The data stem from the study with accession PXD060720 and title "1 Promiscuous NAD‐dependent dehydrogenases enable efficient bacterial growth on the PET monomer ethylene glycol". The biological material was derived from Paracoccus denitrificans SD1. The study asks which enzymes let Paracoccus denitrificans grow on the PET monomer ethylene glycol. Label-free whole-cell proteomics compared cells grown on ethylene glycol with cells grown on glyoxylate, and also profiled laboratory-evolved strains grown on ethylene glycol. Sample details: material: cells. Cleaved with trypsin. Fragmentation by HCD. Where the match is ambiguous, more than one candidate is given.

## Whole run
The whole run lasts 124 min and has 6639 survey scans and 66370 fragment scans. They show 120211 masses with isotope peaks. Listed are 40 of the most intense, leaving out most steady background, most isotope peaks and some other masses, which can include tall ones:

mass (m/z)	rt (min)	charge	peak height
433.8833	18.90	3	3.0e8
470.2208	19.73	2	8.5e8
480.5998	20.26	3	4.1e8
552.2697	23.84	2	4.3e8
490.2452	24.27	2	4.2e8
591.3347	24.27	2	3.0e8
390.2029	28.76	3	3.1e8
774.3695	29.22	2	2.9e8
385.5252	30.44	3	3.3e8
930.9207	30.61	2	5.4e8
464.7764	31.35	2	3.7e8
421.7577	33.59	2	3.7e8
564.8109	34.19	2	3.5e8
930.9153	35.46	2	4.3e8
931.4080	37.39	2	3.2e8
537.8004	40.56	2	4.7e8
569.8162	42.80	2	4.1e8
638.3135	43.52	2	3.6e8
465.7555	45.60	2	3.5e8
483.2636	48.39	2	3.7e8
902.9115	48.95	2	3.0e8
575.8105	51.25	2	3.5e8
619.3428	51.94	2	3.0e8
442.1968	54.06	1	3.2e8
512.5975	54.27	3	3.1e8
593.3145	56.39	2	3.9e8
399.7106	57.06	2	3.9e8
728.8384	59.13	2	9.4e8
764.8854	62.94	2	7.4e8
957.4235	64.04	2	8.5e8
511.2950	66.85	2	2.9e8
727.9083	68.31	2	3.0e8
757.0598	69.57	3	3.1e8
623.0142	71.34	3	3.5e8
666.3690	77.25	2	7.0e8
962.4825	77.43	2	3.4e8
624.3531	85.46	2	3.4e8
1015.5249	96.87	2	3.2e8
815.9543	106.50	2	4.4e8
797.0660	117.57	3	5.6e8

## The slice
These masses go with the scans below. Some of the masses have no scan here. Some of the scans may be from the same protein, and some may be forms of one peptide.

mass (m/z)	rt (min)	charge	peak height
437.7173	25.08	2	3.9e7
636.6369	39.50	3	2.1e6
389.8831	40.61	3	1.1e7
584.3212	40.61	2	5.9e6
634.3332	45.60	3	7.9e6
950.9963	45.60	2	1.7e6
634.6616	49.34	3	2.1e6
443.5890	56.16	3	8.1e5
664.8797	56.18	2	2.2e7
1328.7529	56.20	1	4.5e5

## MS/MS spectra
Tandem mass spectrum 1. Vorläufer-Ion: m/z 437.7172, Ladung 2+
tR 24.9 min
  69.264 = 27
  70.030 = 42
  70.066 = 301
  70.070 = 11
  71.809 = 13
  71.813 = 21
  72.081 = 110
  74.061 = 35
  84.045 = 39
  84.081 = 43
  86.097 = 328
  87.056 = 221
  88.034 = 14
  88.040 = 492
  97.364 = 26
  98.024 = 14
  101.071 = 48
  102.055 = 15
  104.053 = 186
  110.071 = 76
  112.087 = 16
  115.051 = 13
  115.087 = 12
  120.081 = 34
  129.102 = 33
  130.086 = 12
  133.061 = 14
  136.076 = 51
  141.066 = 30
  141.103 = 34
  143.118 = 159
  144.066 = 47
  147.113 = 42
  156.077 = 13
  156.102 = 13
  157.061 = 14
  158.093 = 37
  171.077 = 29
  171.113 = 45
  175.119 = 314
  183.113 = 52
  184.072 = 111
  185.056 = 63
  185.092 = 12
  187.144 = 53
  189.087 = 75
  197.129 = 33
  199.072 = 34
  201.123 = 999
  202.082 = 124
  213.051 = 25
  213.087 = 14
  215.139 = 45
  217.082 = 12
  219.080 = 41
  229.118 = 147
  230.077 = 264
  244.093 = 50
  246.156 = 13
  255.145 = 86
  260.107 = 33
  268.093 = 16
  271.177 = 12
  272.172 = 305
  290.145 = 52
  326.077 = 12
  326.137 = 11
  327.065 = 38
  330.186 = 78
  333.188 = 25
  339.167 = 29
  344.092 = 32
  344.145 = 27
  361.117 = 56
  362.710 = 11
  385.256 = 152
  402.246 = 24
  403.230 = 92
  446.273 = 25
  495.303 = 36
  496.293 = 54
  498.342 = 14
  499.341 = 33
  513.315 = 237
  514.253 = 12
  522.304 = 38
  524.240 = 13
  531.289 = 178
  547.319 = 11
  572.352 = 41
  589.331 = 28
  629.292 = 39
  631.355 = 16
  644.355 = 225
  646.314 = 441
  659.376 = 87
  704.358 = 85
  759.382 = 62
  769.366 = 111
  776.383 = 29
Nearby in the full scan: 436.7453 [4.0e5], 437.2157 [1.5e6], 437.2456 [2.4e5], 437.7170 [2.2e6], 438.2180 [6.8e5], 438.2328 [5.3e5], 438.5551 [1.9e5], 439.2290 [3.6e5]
Annotated peaks:
y1 +R 175.12
y2 +P 272.17
y3 +I 385.26
y4 +Q 513.32
y5 +M 644.36
y6 +D 759.38
b2 +ND 230.08
b3 +M 361.12
y1-17 158.09
y2-17 255.15
y4-18 495.30
y4-17 496.29
b2-17 213.05
b3-17 344.09
a1 87.06
a2 202.08
imm. P 70.07
imm. Q-17 84.05
imm. L/I 86.10
imm. D 88.04
imm. Q 101.07
imm. M 104.05
imm. R-17 112.09
Proposed sequence: NDMQIPR with an M+1 precursor 0.90
Protein: Large ribosomal subunit protein uL5 (rplE, A1B039)
Likely co-fragmented peptide: DLDQLDR, 2+, precursor 437.72. Ions: b2 229.12, y2 290.15, b3 344.15, y3 403.23, y4 531.29, y5 646.31

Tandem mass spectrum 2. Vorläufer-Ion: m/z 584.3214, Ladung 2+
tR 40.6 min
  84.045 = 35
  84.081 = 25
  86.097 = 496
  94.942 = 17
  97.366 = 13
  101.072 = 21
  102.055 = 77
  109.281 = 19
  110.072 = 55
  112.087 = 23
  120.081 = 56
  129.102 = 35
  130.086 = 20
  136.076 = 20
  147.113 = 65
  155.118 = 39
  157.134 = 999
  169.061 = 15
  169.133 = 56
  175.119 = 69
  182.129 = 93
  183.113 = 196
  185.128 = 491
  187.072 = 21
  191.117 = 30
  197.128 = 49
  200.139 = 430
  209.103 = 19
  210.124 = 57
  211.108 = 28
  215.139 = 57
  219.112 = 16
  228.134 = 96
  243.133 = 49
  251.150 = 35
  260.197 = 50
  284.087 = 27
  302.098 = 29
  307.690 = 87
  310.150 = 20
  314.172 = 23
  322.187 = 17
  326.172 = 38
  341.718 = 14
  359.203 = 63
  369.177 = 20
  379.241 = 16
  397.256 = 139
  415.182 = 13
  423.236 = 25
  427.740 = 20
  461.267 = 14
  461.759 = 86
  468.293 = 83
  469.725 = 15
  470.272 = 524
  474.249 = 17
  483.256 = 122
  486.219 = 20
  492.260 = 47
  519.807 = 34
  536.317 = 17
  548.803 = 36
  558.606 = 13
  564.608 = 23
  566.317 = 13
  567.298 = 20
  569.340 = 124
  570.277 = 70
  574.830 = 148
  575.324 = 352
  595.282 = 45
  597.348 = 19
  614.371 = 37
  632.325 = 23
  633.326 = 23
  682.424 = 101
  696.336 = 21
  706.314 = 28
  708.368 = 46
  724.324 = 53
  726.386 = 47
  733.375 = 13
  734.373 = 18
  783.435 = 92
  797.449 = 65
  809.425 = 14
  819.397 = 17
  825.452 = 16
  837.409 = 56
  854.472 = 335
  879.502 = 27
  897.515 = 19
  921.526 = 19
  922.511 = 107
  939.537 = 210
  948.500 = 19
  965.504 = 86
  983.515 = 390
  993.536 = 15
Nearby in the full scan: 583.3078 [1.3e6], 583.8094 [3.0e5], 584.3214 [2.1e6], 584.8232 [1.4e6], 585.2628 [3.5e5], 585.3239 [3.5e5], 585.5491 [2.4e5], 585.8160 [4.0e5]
Annotated peaks:
y1 +K 147.11
y2 +L 260.20
y3 +H 397.26
y4 +A 468.29
y5 +T 569.34
y6 +L 682.42
y6^2 341.72
y7 +D 797.45
y8 +G 854.47
y8^2 427.74
y9 +E 983.52
y9^2 492.26
y10^2 +L 548.80
b2 +AL 185.13
b3 +E 314.17
b5 +GD 486.22
y1-18 129.10
y1-17 130.09
y9-18 965.50
y9-18^2 483.26
a2 157.13
int. EG-18 169.06
int. EG 187.07
int. LT-18 197.13
int. AH 209.10
int. LT 215.14
int. LE 243.13
int. HL 251.15
int. EGD-18 284.09
int. EGD 302.10
int. TAH 310.15
int. AHL 322.19
int. LEGD 415.18
int. LTAH 423.24
imm. E-18 84.05
imm. K-17 84.08
imm. L/I 86.10
imm. E 102.06
imm. H 110.07
Proposed sequence: ALEGDLTAHLK 0.99
Protein: ParB-like partition protein (Pden_0007, A1AXY0)

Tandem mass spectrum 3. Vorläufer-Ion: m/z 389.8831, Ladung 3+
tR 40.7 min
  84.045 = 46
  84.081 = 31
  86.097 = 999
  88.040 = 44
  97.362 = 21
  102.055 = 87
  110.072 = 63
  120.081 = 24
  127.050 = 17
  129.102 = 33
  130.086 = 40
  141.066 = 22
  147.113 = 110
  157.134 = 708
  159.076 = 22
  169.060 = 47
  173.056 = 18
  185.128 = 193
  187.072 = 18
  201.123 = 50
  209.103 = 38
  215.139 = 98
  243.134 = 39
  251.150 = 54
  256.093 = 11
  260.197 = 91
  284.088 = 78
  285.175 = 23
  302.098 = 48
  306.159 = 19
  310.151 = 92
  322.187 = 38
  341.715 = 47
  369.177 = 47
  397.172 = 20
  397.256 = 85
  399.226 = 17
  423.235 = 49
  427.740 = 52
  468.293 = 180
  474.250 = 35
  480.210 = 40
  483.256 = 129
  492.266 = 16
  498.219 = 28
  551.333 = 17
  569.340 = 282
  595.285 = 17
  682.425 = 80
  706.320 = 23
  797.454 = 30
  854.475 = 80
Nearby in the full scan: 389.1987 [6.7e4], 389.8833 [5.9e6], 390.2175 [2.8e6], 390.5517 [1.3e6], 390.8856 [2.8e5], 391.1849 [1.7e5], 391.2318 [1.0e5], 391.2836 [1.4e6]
The same neutral mass as scan 2, in a different charge state and at about the same time. The peaks in common include scan 2's y4, y5, y6, y6^2, y7, y8, y8^2 and y9^2.
Annotated peaks:
y1 +K 147.11
y2 +L 260.20
y3 +H 397.26
y4 +A 468.29
y5 +T 569.34
y5^2 285.18
y6 +L 682.43
y6^2 341.72
y7 +D 797.45
y7^2 399.23
y8 +G 854.48
y8^2 427.74
y9^2 +E 492.27
b2 +AL 185.13
y1-18 129.10
y1-17 130.09
y5-18 551.33
y9-18^2 483.26
a2 157.13
int. EG-28 159.08
int. EG-18 169.06
int. GD 173.06
int. EG 187.07
int. AH 209.10
int. LT 215.14
int. LE 243.13
int. HL 251.15
int. EGD-18 284.09
int. EGD 302.10
int. TAH 310.15
int. AHL 322.19
int. LTAH 423.24
imm. E-18 84.05
imm. K-17 84.08
imm. L/I 86.10
imm. D 88.04
imm. E 102.06
imm. H 110.07
Proposed sequence: ALEGDLTAHLK 0.99
Protein: ParB-like partition protein (Pden_0007, A1AXY0)

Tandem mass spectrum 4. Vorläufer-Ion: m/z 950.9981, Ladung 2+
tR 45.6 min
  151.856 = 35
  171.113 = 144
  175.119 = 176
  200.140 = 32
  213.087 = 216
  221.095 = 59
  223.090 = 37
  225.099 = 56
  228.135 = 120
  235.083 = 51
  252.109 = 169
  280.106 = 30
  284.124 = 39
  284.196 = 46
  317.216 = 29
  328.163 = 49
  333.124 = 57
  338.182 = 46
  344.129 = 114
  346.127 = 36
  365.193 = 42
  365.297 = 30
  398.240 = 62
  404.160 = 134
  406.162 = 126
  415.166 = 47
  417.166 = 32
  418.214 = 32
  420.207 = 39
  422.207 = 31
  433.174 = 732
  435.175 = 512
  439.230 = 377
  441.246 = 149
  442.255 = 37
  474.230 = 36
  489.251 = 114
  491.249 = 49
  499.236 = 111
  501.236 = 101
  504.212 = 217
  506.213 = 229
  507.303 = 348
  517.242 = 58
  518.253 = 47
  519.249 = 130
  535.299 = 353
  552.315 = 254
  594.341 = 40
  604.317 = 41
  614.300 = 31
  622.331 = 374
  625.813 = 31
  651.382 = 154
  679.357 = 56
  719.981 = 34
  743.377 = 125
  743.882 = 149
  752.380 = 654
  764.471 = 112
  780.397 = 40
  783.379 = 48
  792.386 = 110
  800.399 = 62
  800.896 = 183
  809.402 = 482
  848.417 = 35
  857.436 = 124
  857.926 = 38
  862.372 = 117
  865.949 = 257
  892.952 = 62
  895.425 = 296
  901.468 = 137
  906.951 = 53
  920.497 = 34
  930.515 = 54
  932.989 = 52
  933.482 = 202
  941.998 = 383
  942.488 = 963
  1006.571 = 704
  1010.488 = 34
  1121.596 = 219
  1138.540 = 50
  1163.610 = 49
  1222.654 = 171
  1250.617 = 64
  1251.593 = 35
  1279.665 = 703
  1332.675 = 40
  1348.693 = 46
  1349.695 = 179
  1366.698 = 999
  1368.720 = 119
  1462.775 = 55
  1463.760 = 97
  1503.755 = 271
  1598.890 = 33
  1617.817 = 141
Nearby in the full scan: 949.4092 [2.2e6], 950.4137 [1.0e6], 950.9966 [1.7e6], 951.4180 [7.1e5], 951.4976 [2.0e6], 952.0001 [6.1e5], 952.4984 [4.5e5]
Annotated peaks:
y1 +R 175.12
y2 +Y 338.18
y3 +T 439.23
y4 +I 552.32
y5 +V 651.38
y6 +L 764.47
y9 +GGQ 1006.57
y10 +D 1121.60
y11 +T 1222.65
y12 +G 1279.67
y13 +S 1366.70
y14 +H 1503.76
y14^2 752.38
y15 +N 1617.82
y15^2 809.40
y16^2 +I 865.95
y17^2 +A 901.47
b2 +VA 171.11
b3 +I 284.20
b4 +N 398.24
b5 +H 535.30
b6 +S 622.33
b7 +G 679.36
b8 +T 780.40
b9 +D 895.43
b13 1250.62
b13^2 625.81
b14 +V 1349.70
b15 +I 1462.78
y3-17 422.21
y13-18 1348.69
y14-18^2 743.38
y15-18^2 800.40
y15-17^2 800.90
y16-17^2 857.44
y17-17^2 892.95
b6-18 604.32
b14-17 1332.68
a5 507.30
a6 594.34
prec-18^2 942.00
prec-17^2 942.49
int. IN-28 200.14
int. HS 225.10
int. IN 228.14
int. NH 252.11
int. INH 365.19
y14-18^2 iso1 743.88
Proposed sequence: VAINHSGTDGGQLVITYR 0.99
Protein: ParB-like partition protein (Pden_0007, A1AXY0)

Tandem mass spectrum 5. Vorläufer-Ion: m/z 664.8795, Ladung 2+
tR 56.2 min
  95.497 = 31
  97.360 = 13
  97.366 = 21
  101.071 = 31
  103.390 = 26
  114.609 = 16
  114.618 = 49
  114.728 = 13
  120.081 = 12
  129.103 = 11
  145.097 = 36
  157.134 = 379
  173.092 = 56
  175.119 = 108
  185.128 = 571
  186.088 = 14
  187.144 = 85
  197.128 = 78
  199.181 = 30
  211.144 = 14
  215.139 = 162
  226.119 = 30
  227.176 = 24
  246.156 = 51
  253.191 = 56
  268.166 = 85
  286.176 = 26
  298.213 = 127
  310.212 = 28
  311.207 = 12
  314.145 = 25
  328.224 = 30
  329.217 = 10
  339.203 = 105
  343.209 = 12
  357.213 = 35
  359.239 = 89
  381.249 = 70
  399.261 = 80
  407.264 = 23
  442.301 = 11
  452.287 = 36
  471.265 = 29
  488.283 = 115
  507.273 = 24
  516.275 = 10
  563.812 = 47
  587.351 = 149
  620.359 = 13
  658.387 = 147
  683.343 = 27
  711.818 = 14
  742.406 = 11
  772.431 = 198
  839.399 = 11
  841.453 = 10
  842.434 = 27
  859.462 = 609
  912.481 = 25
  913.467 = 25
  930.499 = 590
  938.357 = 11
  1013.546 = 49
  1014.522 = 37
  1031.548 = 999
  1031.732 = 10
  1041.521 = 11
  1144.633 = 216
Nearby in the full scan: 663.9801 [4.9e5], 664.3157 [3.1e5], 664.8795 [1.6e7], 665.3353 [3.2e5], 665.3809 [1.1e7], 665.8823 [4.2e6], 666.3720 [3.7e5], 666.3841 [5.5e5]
Annotated peaks:
y1 +R 175.12
y2 +A 246.16
y3 +L 359.24
y4 +E 488.28
y5 +V 587.35
y6 +A 658.39
y7 +N 772.43
y8 +S 859.46
y9 +A 930.50
y10 +T 1031.55
y10^2 516.28
y11 +I 1144.63
b2 +AL 185.13
b3 +I 298.21
b4 +T 399.26
b8 742.41
y8-18 841.45
y8-17 842.43
y9-18 912.48
y9-17 913.47
y10-18 1013.55
y10-17 1014.52
y10-18^2 507.27
y11-18^2 563.81
y12-18^2 620.36
b4-18 381.25
b5-18 452.29
a2 157.13
int. TA-28 145.10
int. TA 173.09
int. NA 186.09
int. IT-28 187.14
int. IT-18 197.13
int. LI-28 199.18
int. IT 215.14
int. LI 227.18
int. ITA-18 268.17
int. ITA 286.18
int. LIT-18 310.21
int. LIT 328.22
Proposed sequence: ALITASNAVELAR 0.99
Protein: ParB-like partition protein (Pden_0007, A1AXY0)

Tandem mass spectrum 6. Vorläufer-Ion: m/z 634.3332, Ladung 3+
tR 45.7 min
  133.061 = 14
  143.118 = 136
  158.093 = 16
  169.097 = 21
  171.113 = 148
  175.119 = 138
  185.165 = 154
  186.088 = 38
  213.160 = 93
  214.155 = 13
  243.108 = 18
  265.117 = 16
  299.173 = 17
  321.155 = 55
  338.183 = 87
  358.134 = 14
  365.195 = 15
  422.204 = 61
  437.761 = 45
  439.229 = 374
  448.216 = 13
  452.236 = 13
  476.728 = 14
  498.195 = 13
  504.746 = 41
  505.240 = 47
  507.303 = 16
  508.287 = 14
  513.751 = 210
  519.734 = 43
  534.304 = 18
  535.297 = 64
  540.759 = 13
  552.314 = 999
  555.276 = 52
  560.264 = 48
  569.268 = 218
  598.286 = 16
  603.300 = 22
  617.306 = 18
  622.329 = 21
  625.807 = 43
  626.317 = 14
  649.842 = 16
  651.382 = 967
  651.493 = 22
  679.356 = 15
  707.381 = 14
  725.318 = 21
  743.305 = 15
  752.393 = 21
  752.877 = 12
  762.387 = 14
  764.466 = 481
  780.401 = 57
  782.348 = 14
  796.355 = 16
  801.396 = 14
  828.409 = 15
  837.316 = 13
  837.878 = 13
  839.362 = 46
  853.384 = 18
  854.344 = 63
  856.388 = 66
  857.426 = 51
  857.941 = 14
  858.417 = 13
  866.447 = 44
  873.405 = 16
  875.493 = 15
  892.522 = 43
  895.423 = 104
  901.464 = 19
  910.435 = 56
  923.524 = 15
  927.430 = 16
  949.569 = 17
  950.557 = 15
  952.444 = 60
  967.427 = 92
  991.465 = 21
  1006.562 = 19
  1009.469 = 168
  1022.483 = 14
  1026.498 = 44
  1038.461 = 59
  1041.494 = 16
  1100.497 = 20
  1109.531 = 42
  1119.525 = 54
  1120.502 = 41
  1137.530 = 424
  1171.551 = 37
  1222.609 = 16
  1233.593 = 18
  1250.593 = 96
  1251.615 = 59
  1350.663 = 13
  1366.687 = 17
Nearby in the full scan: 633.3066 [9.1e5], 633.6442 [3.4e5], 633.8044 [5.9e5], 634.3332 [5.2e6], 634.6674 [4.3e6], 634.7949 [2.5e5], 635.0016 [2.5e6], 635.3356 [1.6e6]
The same neutral mass as scan 4, at another charge and at about the same time. Shared peaks include that scan's y2, y3, y4, y5, y6, y9, y13 and y17^2.
Annotated peaks:
y1 +R 175.12
y2 +Y 338.18
y3 +T 439.23
y4 +I 552.31
y5 +V 651.38
y6 +L 764.47
y7 +Q 892.52
y9 +GG 1006.56
y13 1366.69
y17^2 901.46
b2 +VA 171.11
b5 +INH 535.30
b6 +S 622.33
b7 +G 679.36
b8 +T 780.40
b9 +D 895.42
b9^2 448.22
b10 +G 952.44
b10^2 476.73
b11 +G 1009.47
b11^2 505.24
b12 +Q 1137.53
b12^2 569.27
b13 +L 1250.59
b13^2 625.81
y1-17 158.09
y2-17 321.16
y3-17 422.20
y4-18 534.30
y7-17 875.49
y7-18^2 437.76
y16-17^2 857.43
b8-18 762.39
b11-18 991.47
b12-18 1119.53
b12-17 1120.50
b12-18^2 560.26
b13-17 1233.59
b13-17^2 617.31
a2 143.12
a5 507.30
a12 1109.53
a13 1222.61
int. LV-28 185.17
int. GQ 186.09
int. LV 213.16
int. GGQ 243.11
int. TY 265.12
int. AIN 299.17
int. DGGQ 358.13
int. INH 365.20
Proposed sequence: VAINHSGTDGGQLVITYR 0.99
Protein: ParB-like partition protein (Pden_0007, A1AXY0)

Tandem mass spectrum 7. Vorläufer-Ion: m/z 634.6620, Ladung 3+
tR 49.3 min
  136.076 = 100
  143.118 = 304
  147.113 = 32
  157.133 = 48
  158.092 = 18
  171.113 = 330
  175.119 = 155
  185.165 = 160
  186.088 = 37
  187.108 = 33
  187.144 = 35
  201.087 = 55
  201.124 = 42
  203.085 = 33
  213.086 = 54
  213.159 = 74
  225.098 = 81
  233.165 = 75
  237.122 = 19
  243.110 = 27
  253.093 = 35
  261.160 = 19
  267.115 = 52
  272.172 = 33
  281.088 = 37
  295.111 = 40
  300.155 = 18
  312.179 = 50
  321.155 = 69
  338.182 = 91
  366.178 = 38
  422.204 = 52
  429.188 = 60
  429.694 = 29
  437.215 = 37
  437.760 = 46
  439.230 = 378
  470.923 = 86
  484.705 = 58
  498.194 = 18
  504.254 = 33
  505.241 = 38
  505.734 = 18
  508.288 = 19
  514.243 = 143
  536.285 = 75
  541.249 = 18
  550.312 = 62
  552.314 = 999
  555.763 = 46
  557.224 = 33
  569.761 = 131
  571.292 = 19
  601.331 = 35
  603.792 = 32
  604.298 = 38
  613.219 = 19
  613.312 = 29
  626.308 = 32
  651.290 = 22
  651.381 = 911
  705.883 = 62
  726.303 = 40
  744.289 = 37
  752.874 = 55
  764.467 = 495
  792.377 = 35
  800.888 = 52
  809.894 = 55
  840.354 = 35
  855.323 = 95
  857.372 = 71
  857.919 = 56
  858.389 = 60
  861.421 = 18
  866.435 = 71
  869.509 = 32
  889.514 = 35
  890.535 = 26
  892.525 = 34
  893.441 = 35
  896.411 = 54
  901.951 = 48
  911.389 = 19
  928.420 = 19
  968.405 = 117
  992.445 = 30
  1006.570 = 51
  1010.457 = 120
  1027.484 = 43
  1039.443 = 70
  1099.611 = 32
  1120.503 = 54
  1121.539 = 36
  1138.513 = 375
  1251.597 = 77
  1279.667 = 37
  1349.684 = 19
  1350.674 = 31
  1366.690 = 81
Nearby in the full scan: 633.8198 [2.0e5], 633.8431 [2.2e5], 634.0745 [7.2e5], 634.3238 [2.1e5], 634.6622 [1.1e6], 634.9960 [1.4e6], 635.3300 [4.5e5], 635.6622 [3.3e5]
Relative to scan 4, the neutral mass is about 0.98 Da heavier. Shared peaks include scan 4's y2, y3, y4, y5, y6, y9, y12 and y13. Moved by the same mass, divided by the ion's charge: that scan's b5 to 536.29, b9 to 896.41, b13 to 1251.60, b13^2 to 626.31, b14 to 1350.67.
Annotated peaks:
y1 +R 175.12
y2 +Y 338.18
y3 +T 439.23
y4 +I 552.31
y5 +V 651.38
y6 +L 764.47
y7 +Q 892.53
y9 +GG 1006.57
y12 +GTD 1279.67
y13 +S 1366.69
y15^2 +N[Deamidated]H 809.89
y16^2 +I 866.44
y17^2 +A 901.95
b2 +VA 171.11
b5 +IN[Deamidated]H 536.29
b9 896.41
b11 +GG 1010.46
b11^2 505.73
b12 +Q 1138.51
b12^2 569.76
b13 +L 1251.60
b13^2 626.31
b14 +V 1350.67
y1-17 158.09
y2-17 321.16
y3-17 422.20
y7-18^2 437.76
y15-18^2 800.89
y16-17^2 857.92
y17-17^2 893.44
b11-18 992.45
b12-18 1120.50
a2 143.12
a5 508.29
int. LV-28 185.17
int. GQ 186.09
int. LV 213.16
int. HS 225.10
int. GGQ 243.11
int. N[Deamidated]H 253.09
int. AIN[Deamidated] 300.16
int. IN[Deamidated]H 366.18
int. AIN[Deamidated]H 437.22
imm. Y 136.08
Proposed sequence: VAIN[Deamidated]HSGTDGGQLVITYR 0.75
Protein: ParB-like partition protein (Pden_0007, A1AXY0), if the peptide is right

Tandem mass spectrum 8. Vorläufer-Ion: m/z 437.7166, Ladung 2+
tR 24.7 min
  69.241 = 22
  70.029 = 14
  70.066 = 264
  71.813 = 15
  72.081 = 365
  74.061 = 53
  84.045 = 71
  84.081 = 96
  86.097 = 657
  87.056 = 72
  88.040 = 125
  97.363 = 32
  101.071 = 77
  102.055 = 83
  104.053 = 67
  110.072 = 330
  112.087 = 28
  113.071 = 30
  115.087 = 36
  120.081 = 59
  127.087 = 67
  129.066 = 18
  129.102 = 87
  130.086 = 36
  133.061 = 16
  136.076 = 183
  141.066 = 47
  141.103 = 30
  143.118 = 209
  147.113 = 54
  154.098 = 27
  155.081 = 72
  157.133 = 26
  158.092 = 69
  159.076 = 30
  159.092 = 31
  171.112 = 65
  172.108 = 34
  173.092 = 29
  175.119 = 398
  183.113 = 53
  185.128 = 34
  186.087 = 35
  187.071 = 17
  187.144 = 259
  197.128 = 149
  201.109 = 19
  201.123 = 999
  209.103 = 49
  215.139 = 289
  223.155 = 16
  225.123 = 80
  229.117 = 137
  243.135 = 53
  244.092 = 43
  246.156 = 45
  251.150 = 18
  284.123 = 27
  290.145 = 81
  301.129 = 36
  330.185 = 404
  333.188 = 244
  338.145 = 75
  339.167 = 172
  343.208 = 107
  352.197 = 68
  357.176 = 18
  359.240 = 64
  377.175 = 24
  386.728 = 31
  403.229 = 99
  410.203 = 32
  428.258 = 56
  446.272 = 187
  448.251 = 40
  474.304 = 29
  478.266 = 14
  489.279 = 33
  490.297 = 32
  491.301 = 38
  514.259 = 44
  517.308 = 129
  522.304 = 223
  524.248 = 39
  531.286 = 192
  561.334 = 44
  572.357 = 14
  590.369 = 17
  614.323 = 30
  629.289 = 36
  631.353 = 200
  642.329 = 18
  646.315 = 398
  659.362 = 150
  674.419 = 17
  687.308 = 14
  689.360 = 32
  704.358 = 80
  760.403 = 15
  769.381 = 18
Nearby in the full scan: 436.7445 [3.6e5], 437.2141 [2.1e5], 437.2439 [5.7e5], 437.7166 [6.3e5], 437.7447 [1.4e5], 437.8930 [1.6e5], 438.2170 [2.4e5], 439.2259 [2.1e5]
Annotated peaks:
y1 +R 175.12
y2 +D 290.15
y3 +L 403.23
y4 +Q 531.29
y5 +D 646.32
b2 +DL 229.12
y1-17 158.09
y4-17 514.26
y5-17 629.29
a1 88.04
a2 201.12
int. LDQ 357.18
imm. Q-17 84.05
imm. L/I 86.10
imm. Q 101.07
imm. R-17 112.09
Proposed sequence: DLDQLDR 0.98
Protein: ParB-like partition protein (Pden_0007, A1AXY0)

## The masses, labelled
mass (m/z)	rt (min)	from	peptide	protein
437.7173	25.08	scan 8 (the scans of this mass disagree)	DLDQLDR	ParB-like partition protein (A1AXY0)
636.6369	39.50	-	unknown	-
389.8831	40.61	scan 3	ALEGDLTAHLK	ParB-like partition protein (A1AXY0)
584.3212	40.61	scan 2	ALEGDLTAHLK	ParB-like partition protein (A1AXY0)
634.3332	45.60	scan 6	VAINHSGTDGGQLVITYR	ParB-like partition protein (A1AXY0)
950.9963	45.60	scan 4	VAINHSGTDGGQLVITYR	ParB-like partition protein (A1AXY0)
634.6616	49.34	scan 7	VAIN[Deamidated]HSGTDGGQLVITYR (uncertain)	ParB-like partition protein (A1AXY0), if the peptide is right
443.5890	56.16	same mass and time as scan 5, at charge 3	ALITASNAVELAR	ParB-like partition protein (A1AXY0)
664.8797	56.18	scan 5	ALITASNAVELAR	ParB-like partition protein (A1AXY0)
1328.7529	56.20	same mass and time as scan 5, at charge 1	ALITASNAVELAR	ParB-like partition protein (A1AXY0)

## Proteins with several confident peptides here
- Scans 2, 3, 4, 5, 6 and 8: 4 peptides of ParB-like partition protein (Pden_0007, A1AXY0). These scans cover residues 194-206, 247-257 and 260-284 of its 292 residues. Scan 7 may belong here too.